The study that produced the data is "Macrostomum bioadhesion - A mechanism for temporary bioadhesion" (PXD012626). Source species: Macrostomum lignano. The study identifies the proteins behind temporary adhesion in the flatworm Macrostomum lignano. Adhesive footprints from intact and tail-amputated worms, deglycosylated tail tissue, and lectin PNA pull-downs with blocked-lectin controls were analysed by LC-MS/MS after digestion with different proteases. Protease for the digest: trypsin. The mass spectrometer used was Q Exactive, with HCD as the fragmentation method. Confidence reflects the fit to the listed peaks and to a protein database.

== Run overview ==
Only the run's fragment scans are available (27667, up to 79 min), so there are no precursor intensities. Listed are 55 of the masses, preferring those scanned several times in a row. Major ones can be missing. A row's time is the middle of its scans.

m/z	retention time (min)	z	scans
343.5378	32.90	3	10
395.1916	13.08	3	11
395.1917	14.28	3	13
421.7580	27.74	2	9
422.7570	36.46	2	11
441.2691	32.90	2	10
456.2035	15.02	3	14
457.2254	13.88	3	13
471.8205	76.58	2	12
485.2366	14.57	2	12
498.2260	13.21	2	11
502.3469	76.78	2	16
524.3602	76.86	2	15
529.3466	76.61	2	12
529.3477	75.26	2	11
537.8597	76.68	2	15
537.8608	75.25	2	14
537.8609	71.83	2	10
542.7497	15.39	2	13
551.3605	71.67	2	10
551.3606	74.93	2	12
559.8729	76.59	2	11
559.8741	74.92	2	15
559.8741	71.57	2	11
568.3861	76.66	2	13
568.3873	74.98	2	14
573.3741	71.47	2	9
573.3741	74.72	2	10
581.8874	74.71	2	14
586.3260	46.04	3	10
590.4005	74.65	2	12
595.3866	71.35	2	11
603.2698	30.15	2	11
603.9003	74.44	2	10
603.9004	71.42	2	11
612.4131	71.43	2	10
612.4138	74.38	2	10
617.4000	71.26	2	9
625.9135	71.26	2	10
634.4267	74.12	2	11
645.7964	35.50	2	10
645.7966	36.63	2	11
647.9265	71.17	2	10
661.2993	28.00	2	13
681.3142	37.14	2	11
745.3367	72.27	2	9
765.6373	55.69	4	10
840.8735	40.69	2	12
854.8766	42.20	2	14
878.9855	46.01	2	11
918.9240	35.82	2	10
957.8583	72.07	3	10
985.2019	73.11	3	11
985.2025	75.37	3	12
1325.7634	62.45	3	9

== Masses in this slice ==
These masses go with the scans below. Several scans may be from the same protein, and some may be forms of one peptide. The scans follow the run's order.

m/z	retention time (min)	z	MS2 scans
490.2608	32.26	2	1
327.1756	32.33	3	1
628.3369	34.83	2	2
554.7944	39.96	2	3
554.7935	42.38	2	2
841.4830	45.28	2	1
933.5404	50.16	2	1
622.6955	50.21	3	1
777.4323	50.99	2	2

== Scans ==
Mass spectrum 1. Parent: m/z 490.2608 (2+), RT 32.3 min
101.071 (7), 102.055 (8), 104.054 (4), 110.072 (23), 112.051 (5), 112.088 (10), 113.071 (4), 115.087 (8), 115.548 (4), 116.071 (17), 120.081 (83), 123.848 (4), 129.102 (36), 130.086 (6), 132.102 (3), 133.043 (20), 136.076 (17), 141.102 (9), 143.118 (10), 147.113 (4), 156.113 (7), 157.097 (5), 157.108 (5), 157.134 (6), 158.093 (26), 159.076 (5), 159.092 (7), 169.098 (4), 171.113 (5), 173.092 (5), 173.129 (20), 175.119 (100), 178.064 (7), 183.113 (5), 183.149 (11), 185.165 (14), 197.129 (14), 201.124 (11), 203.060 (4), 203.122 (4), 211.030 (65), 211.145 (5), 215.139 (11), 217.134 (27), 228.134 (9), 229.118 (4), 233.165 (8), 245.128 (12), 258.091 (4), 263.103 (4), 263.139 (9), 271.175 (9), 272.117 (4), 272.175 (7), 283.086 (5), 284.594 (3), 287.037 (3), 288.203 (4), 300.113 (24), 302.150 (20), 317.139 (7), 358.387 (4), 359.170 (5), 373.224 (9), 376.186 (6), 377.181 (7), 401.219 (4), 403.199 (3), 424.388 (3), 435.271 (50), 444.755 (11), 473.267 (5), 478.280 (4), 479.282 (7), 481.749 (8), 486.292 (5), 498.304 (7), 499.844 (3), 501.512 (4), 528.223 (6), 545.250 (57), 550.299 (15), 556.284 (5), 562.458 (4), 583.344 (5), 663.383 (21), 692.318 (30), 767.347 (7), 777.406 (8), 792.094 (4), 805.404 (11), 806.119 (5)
Peak labels: immonium R-NH3 = 112.088 | immonium F = 120.081 | a1 = 133.043 | y1-H2O = 157.108 | y1-NH3 = 158.093 | y1 = 175.119 | internal LD-CO = 201.124 | internal LD = 229.118 | internal DF = 263.103 | y2-NH3 = 271.175 | y2 = 288.203 | b2-NH3 = 300.113 | b2 = 317.139 | internal LDF = 376.186 | y3 = 435.271 | prec-NH3(2+) = 481.749 | b4-NH3 = 528.223 | b4 = 545.250 | y4 = 550.299 | y5 = 663.383 | b5 = 692.318 | a6 = 777.406 | b6 = 805.404
Call: C(+57.02)RLDFLR
Conf.: very high, 98%
Source protein: Uncharacterized protein (BOX15_Mlig003755g6, A0A267GBK5)

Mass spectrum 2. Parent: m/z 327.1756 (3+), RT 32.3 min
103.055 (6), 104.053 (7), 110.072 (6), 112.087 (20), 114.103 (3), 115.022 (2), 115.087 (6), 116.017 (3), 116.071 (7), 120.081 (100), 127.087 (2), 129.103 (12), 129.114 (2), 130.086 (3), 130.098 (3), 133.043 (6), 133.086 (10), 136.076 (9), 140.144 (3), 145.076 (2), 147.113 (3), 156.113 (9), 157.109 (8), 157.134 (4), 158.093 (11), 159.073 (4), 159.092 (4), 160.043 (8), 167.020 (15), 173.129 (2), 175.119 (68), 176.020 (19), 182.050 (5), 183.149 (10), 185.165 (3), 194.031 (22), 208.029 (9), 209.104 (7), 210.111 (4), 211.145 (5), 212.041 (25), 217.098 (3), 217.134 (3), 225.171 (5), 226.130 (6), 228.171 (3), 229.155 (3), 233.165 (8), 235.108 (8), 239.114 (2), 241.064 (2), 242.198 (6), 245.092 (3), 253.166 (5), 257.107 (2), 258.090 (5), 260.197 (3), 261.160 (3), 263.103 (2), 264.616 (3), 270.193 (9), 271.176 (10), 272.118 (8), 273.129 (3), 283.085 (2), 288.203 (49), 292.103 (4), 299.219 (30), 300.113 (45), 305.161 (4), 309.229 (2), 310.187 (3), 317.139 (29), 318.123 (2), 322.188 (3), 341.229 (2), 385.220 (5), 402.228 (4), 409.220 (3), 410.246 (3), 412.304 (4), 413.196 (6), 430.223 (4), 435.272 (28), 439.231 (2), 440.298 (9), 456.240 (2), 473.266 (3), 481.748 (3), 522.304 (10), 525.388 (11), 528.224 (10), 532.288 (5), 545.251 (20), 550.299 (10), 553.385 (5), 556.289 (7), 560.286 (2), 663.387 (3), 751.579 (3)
Same neutral mass as scan 1, at another charge and at about the same time. The peaks in common include scan 1's b2, b4, y1, y2, y3, y4 and y5.
Peak labels: immonium R-NH3 = 112.087 | immonium F = 120.081 | immonium R = 129.114 | a1 = 133.043 | y1-H2O = 157.109 | y1-NH3 = 158.093 | b2(2+) = 159.073 | y1 = 175.119 | internal FL-CO = 233.165 | internal DF-CO = 235.108 | internal FL = 261.160 | internal DF = 263.103 | b4-NH3(2+) = 264.616 | y2-H2O = 270.193 | y2-NH3 = 271.176 | b4(2+) = 273.129 | y2 = 288.203 | b2-NH3 = 300.113 | b2 = 317.139 | internal RLD = 385.220 | a3 = 402.228 | y6(2+) = 410.246 | b3-NH3 = 413.196 | b3 = 430.223 | y3 = 435.272 | b4-NH3 = 528.224 | y4-H2O = 532.288 | b4 = 545.251 | y4 = 550.299 | y5 = 663.387
Call: C(+57.02)RLDFLR
Conf.: very high, 99%
Source protein: Uncharacterized protein (BOX15_Mlig003755g6, A0A267GBK5)

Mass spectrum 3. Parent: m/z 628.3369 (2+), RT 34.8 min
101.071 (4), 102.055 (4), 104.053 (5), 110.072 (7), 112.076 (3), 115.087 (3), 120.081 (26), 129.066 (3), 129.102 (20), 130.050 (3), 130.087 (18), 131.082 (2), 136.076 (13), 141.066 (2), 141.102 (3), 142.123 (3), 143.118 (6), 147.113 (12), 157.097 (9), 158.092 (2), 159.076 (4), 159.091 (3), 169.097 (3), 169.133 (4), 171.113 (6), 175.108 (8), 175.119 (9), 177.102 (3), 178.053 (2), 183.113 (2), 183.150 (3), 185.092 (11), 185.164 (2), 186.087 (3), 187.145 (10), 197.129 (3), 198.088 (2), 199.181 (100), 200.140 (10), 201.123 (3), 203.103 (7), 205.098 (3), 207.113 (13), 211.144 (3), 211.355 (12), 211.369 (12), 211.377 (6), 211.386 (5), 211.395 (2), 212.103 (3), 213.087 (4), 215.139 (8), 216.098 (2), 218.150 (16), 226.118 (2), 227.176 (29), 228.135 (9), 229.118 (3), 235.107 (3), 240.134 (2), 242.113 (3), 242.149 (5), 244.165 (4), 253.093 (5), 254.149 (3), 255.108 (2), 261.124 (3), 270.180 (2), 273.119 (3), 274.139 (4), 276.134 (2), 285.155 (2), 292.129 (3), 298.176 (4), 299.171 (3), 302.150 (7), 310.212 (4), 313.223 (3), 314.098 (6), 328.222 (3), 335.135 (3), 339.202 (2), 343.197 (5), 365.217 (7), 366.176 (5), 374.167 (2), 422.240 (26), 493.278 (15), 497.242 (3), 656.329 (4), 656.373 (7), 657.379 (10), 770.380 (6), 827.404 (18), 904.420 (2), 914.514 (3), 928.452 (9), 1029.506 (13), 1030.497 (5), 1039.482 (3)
Peak labels: internal AG-CO = 101.071 | immonium F = 120.081 | internal AG = 129.066 | y1-H2O = 129.102 | y1-NH3 = 130.087 | internal TG-CO = 131.082 | immonium Y = 136.076 | internal TG-H2O = 141.066 | y1 = 147.113 | internal TG = 159.076 | internal TT-CO = 175.108 | internal GF-CO = 177.102 | internal TT-H2O = 185.092 | internal LT-CO = 187.145 | internal LT-H2O = 197.129 | a2 = 199.181 | y2-H2O = 200.140 | y2-NH3 = 201.123 | internal TT = 203.103 | internal GF = 205.098 | internal YA-CO = 207.113 | internal LT = 215.139 | y2 = 218.150 | b2 = 227.176 | internal YA = 235.107 | internal TGN-H2O = 255.108 | internal TGN = 273.119 | internal AGF = 276.134 | internal YAG = 292.129 | b3-H2O = 310.212 | b3 = 328.222 | internal GNY = 335.135 | y3 = 365.217 | internal TTGN = 374.167 | y4 = 422.240 | y5 = 493.278 | y7 = 770.380 | y8 = 827.404 | y9 = 928.452 | y10 = 1029.506
Call: LLTTGNYAGFAK
Conf.: very high, 99%
Source protein: U2A'/phosphoprotein 32 family A C-terminal domain-containing protein (BOX15_Mlig014519g1, A0A267G766)

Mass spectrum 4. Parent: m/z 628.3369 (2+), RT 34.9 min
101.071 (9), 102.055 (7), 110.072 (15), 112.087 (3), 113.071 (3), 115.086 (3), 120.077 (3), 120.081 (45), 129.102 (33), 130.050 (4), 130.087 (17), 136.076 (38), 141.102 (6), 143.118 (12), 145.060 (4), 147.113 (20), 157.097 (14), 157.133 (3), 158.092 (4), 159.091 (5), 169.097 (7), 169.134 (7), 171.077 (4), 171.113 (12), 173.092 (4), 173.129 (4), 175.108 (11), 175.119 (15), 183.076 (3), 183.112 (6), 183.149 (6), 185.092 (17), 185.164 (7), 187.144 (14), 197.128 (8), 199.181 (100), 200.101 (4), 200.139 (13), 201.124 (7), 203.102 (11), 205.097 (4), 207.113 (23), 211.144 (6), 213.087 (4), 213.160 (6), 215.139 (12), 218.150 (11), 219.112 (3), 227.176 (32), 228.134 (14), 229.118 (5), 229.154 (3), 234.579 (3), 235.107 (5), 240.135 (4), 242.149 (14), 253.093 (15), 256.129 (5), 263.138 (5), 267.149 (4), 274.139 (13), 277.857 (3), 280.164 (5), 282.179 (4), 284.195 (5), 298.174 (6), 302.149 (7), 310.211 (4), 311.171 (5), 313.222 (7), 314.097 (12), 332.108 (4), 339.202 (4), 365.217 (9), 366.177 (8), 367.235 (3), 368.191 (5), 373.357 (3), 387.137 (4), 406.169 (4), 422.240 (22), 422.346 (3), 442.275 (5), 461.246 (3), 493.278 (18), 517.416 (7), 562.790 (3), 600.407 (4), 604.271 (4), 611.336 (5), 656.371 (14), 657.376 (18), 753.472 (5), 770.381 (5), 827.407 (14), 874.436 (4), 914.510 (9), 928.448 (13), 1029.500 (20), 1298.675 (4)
Same precursor as scan 3 and at about the same time. Recurring here: scan 3's y2, y3, y4, y5, y7, y8, y9 and y10.
Peak labels: immonium F = 120.081 | y1-H2O = 129.102 | y1-NH3 = 130.087 | immonium Y = 136.076 | y1 = 147.113 | a2 = 199.181 | y2-H2O = 200.139 | y2-NH3 = 201.124 | y2 = 218.150 | b2 = 227.176 | b3-H2O = 310.211 | y3 = 365.217 | internal GNYA = 406.169 | y4 = 422.240 | y5 = 493.278 | y11-H2O(2+) = 562.790 | y7 = 770.381 | y8 = 827.407 | b9-NH3 = 874.436 | y9 = 928.448 | y10 = 1029.500
Call: LLTTGNYAGFAK
Conf.: very high, 99%
Source protein: U2A'/phosphoprotein 32 family A C-terminal domain-containing protein (BOX15_Mlig014519g1, A0A267G766)

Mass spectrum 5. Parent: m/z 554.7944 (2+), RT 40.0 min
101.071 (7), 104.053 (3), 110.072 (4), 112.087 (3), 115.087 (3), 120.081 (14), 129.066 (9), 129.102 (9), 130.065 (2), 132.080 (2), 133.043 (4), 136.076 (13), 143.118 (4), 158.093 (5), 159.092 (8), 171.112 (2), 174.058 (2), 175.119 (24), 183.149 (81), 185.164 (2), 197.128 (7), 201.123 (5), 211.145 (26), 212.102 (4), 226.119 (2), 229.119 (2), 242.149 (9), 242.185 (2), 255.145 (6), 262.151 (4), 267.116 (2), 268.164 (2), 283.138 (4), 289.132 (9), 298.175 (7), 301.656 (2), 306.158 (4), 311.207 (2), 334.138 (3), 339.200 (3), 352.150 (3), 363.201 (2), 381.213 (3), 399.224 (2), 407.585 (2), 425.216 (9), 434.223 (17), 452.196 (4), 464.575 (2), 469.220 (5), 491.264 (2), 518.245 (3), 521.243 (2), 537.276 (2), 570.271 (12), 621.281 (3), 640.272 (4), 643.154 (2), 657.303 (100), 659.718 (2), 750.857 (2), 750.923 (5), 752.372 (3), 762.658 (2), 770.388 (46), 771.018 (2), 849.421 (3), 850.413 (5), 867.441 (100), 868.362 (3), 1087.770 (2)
Peak labels: a2 = 101.071 | immonium M = 104.053 | immonium R-NH3 = 112.087 | b2 = 129.066 | immonium Y = 136.076 | y1-NH3 = 158.093 | y1 = 175.119 | internal LP-CO = 183.149 | internal LS = 201.123 | internal LP = 211.145 | b3 = 242.149 | y2-NH3 = 289.132 | internal PLS = 298.175 | y2 = 306.158 | a4 = 311.207 | internal STY-H2O = 334.138 | b4 = 339.200 | internal STY = 352.150 | internal PLST = 399.224 | y7-H2O(2+) = 425.216 | y7(2+) = 434.223 | y3-NH3 = 452.196 | y3 = 469.220 | y4 = 570.271 | y5-NH3 = 640.272 | y5 = 657.303 | y6-H2O = 752.372 | y6 = 770.388 | y7-H2O = 849.421 | y7-NH3 = 850.413 | y7 = 867.441
Call: GALPLSTYMR
Conf.: very high, 99%
Source protein: Uncharacterized protein (BOX15_Mlig003755g6, A0A267GBK5)

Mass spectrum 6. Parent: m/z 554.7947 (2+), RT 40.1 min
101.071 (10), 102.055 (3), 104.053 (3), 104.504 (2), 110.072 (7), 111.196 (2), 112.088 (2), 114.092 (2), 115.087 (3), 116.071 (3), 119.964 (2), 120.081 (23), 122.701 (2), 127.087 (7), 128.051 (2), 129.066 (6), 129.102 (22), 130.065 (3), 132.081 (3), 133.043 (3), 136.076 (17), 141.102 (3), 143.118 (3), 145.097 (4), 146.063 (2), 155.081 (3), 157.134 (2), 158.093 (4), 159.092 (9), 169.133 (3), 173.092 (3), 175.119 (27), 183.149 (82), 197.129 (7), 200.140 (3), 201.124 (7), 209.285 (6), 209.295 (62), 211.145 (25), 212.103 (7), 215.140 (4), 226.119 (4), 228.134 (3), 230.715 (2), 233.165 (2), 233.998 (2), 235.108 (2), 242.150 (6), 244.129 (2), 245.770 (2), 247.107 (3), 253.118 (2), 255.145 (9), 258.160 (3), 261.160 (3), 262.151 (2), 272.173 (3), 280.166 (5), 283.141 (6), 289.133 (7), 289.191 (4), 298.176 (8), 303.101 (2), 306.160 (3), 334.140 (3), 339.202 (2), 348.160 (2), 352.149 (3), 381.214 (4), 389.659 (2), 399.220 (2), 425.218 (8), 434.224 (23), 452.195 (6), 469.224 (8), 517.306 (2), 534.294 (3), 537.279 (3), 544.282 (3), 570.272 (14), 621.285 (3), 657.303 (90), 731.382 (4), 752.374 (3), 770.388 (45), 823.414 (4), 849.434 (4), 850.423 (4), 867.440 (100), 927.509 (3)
The same precursor as scan 5 and at about the same time. Shared peaks include scan 5's y1, y2, y3, y4, y5, y6, y7 and y7(2+).
Peak labels: a2 = 101.071 | immonium M = 104.053 | immonium R-NH3 = 112.088 | b2 = 129.066 | immonium Y = 136.076 | y1-NH3 = 158.093 | y1 = 175.119 | internal LP-CO = 183.149 | internal LS = 201.124 | internal LP = 211.145 | b3 = 242.150 | internal PLS-H2O = 280.166 | y2-NH3 = 289.133 | internal PLS = 298.176 | y2 = 306.160 | internal STY-H2O = 334.140 | b4 = 339.202 | internal STY = 352.149 | y7-H2O(2+) = 425.218 | y7(2+) = 434.224 | y3-NH3 = 452.195 | y3 = 469.224 | y4 = 570.272 | y5 = 657.303 | y6-H2O = 752.374 | y6 = 770.388 | y7-H2O = 849.434 | y7 = 867.440
Call: GALPLSTYMR
Conf.: very high, 99%
Source protein: Uncharacterized protein (BOX15_Mlig003755g6, A0A267GBK5)

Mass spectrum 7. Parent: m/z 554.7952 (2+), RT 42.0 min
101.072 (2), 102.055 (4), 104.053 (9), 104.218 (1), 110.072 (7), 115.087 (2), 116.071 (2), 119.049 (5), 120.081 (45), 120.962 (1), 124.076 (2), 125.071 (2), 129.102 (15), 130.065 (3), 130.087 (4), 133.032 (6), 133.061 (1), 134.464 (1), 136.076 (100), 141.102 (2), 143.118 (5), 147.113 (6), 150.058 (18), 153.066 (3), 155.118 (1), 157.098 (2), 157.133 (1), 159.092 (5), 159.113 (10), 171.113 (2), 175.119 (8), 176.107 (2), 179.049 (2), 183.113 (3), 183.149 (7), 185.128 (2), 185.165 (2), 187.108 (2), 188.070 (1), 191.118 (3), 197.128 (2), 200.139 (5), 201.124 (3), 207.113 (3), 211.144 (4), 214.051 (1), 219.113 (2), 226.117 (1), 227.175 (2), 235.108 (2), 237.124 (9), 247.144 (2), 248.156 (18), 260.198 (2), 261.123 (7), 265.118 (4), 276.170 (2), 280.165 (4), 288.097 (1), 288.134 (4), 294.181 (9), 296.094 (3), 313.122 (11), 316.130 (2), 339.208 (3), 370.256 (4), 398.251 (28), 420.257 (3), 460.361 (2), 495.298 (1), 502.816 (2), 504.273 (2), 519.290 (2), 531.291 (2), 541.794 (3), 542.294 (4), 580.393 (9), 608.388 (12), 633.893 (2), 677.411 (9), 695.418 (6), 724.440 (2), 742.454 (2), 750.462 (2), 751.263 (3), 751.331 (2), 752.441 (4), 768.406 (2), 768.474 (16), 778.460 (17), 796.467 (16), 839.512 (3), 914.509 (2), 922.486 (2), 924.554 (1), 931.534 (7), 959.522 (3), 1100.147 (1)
Peak labels: immonium M = 104.053 | immonium Y = 136.076 | y1 = 150.058 | internal AL-CO = 157.133 | internal LS-H2O = 183.113 | internal LP-CO = 183.149 | internal AL = 185.128 | internal LS = 201.124 | internal LP = 211.144 | internal TY-CO = 237.124 | b5(2+) = 248.156 | internal TY = 265.118 | y2 = 313.122 | b7-H2O(2+) = 339.208 | a4 = 370.256 | b4 = 398.251 | a6 = 580.393 | b6 = 608.388 | b7-H2O = 677.411 | b7 = 695.418 | a8 = 768.474 | b8-H2O = 778.460 | b8 = 796.467 | a9 = 931.534 | b9 = 959.522
Call: RGALPLSTYM
Conf.: very high, 99%
Source protein: Uncharacterized protein (BOX15_Mlig003755g6, A0A267GBK5)

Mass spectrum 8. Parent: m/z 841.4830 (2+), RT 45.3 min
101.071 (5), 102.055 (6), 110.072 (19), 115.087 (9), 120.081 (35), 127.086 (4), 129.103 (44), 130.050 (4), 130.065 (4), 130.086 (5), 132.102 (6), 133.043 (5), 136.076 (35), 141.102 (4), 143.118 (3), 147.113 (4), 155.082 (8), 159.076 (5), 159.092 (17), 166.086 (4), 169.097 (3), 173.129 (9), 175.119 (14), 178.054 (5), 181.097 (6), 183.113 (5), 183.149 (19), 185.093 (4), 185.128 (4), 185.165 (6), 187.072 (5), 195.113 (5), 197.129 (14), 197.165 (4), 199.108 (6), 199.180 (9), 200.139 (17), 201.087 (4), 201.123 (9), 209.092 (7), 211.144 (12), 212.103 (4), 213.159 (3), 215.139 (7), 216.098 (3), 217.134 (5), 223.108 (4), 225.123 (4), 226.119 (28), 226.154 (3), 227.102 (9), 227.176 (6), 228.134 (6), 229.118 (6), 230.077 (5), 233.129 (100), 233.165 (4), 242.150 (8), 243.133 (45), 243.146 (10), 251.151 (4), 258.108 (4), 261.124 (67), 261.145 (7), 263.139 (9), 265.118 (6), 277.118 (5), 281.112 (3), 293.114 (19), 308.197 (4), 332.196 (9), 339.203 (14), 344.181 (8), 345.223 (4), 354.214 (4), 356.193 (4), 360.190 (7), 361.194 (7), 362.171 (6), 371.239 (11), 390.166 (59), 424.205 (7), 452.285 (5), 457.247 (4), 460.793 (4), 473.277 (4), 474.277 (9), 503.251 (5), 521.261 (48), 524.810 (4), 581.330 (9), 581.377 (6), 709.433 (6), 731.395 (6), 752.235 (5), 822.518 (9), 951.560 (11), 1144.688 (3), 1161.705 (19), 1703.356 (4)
Peak labels: immonium Q = 101.071 | immonium E = 102.055 | y1 = 132.102 | immonium Y = 136.076 | b2-NH3 = 226.119 | y2-H2O = 243.133 | b2 = 243.146 | y2 = 261.145 | internal PLP = 308.197 | internal PQL = 339.203 | b3-NH3 = 354.214 | b3 = 371.239 | internal PYE = 390.166 | y3 = 424.205 | internal PQLL = 452.285 | y4-H2O = 503.251 | y4 = 521.261 | b9(2+) = 524.810 | internal PQLLE = 581.330 | b6 = 709.433 | y6 = 731.395 | b7 = 822.518 | b8 = 951.560 | b10 = 1161.705
Call: KNKPQLLEPLPYEL
Conf.: very high, 99%
Source protein: Uncharacterized protein (BOX15_Mlig003755g6, A0A267GBK5)

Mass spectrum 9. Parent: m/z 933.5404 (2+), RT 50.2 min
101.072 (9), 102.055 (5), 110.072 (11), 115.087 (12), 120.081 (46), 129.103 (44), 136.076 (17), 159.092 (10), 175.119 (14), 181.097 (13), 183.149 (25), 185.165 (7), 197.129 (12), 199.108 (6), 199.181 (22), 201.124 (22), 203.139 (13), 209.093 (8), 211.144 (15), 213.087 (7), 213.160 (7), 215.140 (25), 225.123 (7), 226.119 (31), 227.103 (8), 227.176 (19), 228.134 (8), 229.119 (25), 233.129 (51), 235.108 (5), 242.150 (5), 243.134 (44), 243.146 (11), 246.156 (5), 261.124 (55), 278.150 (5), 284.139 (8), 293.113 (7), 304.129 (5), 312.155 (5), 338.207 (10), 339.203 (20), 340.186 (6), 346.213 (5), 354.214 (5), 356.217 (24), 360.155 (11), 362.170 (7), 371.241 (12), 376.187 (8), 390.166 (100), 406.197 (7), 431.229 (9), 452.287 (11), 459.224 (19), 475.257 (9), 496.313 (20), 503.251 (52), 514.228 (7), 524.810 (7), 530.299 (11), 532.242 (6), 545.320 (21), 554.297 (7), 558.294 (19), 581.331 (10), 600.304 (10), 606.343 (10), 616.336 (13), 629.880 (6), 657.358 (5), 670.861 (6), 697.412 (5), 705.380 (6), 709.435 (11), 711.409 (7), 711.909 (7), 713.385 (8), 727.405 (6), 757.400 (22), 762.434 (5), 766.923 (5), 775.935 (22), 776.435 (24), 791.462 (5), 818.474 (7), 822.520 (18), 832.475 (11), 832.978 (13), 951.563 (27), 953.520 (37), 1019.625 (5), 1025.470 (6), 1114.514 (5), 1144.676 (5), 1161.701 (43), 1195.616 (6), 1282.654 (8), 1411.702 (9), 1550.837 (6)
Compared with scan 8, the neutral mass is about 184.11 Da heavier. Recurring here: that scan's b2, b3, b6, b7, b8, b9(2+) and b10. Shifted by that mass: scan 8's y4 to 705.380 (y6 here).
Peak labels: immonium Q = 101.072 | immonium E = 102.055 | immonium Y = 136.076 | y2 = 203.139 | b2-NH3 = 226.119 | b2 = 243.146 | b3-NH3 = 354.214 | b3 = 371.241 | b9(2+) = 524.810 | b11(2+) = 629.880 | y6 = 705.380 | b6 = 709.435 | b12(2+) = 711.409 | b12(2+)+i = 711.909 | b13-H2O(2+) = 766.923 | b13(2+) = 775.935 | b13(2+)+i = 776.435 | y7 = 818.474 | b7 = 822.520 | b14(2+) = 832.475 | b14(2+)+i = 832.978 | b8 = 951.563 | b10-NH3 = 1144.676 | b10 = 1161.701
Call: KNKPQLLEPLPYELIA
Conf.: very high, 99%
Source protein: Uncharacterized protein (BOX15_Mlig003755g6, A0A267GBK5)

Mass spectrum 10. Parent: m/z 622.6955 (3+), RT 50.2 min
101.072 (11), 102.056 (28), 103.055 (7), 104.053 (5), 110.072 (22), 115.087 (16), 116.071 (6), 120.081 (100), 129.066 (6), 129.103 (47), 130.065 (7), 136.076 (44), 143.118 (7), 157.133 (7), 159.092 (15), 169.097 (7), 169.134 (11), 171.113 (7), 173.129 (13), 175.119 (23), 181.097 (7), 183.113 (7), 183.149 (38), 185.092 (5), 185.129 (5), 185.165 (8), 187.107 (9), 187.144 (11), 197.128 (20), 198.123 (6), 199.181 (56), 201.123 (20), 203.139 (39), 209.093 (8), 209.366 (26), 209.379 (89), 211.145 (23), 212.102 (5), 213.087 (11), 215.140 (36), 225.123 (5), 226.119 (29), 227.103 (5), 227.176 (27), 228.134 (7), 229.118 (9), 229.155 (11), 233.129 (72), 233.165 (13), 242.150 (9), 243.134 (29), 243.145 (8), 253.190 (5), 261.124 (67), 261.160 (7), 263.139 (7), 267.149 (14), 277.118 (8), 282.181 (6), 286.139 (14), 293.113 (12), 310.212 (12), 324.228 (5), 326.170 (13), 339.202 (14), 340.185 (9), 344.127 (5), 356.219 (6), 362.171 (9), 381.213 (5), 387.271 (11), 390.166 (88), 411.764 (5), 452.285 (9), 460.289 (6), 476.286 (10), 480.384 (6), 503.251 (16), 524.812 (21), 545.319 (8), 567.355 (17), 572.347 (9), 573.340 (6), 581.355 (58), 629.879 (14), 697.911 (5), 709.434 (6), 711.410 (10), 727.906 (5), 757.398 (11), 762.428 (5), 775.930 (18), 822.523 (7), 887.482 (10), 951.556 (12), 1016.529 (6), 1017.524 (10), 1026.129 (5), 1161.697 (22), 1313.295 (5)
Same neutral mass as scan 9, at another charge and at about the same time. The peaks in common include that scan's b7, b8, b9(2+), b10, b11(2+), b12(2+), b13(2+) and y2.
Peak labels: immonium Q = 101.072 | immonium E = 102.056 | immonium Y = 136.076 | y2-H2O = 185.129 | y2 = 203.139 | b2-NH3 = 226.119 | b2 = 243.145 | b7(2+) = 411.764 | b8(2+) = 476.286 | b9(2+) = 524.812 | b10-H2O(2+) = 572.347 | b10(2+) = 581.355 | b11(2+) = 629.879 | b6 = 709.434 | b12(2+) = 711.410 | b13(2+) = 775.930 | b7 = 822.523 | b8 = 951.556 | b10 = 1161.697
Call: KNKPQLLEPLPYELIA
Conf.: very high, 99%
Source protein: Uncharacterized protein (BOX15_Mlig003755g6, A0A267GBK5)

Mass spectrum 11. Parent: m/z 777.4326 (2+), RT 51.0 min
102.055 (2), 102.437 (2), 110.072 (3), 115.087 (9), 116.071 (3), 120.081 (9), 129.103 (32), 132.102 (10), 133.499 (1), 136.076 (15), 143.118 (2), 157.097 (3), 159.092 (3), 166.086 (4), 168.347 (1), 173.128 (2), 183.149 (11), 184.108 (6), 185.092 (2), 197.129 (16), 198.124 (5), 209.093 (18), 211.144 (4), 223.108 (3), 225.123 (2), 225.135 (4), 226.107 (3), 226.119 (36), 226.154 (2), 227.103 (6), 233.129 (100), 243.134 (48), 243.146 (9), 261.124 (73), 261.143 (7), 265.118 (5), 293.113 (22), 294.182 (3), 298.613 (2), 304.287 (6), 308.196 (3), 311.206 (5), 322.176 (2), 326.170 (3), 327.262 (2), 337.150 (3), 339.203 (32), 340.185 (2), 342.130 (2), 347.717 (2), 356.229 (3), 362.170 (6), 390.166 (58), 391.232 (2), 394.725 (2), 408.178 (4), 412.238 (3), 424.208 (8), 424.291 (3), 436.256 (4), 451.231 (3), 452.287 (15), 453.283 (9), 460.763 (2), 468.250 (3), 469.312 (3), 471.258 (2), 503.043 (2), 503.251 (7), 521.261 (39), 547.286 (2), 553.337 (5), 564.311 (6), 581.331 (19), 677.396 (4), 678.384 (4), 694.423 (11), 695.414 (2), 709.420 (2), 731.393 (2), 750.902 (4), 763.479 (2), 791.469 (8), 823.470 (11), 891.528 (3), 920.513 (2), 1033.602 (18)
Against scan 8, the neutral mass is about 128.10 Da lighter. Shared peaks include scan 8's y1, y2, y3, y4 and y6. Shifted by that mass, divided by the ion's charge: that scan's b3 to 243.146 (b2 here), b6 to 581.331 (b5 here), b7 to 694.423 (b6 here), b8 to 823.470 (b7 here), b9(2+) to 460.763 (b8(2+) here).
Peak labels: immonium E = 102.055 | y1 = 132.102 | immonium Y = 136.076 | b2-H2O = 225.135 | b2-NH3 = 226.119 | y2-H2O = 243.134 | b2 = 243.146 | y2 = 261.143 | internal PLP = 308.196 | internal LEP-H2O = 322.176 | b6-NH3(2+) = 339.203 | internal LEP = 340.185 | b6(2+) = 347.717 | internal PYE = 390.166 | b7(2+) = 412.238 | y3 = 424.208 | b4-NH3 = 451.231 | internal PQLL = 452.287 | b8(2+) = 460.763 | b4 = 468.250 | internal PLPY = 471.258 | y4-H2O = 503.251 | y4 = 521.261 | b5-NH3 = 564.311 | b5 = 581.331 | b6-NH3 = 677.396 | internal PQLLEP = 678.384 | b6 = 694.423 | y6 = 731.393 | b7 = 823.470 | b8 = 920.513 | b9 = 1033.602
Call: NKPQLLEPLPYEL
Conf.: very high, 99%
Source protein: Uncharacterized protein (BOX15_Mlig003755g6, A0A267GBK5)

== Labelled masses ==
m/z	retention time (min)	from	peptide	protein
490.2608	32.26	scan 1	C(+57.02)RLDFLR	Uncharacterized protein (A0A267GBK5)
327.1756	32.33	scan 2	C(+57.02)RLDFLR	Uncharacterized protein (A0A267GBK5)
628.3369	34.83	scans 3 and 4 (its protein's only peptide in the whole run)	LLTTGNYAGFAK	U2A'/phosphoprotein 32 family A C-terminal domain-containing protein (A0A267G766) (rests on one peptide)
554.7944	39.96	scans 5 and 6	GALPLSTYMR	Uncharacterized protein (A0A267GBK5)
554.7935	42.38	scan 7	RGALPLSTYM	Uncharacterized protein (A0A267GBK5)
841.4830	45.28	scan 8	KNKPQLLEPLPYEL	Uncharacterized protein (A0A267GBK5)
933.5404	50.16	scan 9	KNKPQLLEPLPYELIA	Uncharacterized protein (A0A267GBK5)
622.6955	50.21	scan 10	KNKPQLLEPLPYELIA	Uncharacterized protein (A0A267GBK5)
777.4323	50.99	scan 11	NKPQLLEPLPYEL	Uncharacterized protein (A0A267GBK5)

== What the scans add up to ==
- Scans 1, 2, 5, 6, 7, 8, 9, 10 and 11: 6 peptides of Uncharacterized protein (BOX15_Mlig003755g6, A0A267GBK5). These scans cover residues 22-32, 101-107 and 145-160 of its 160 residues.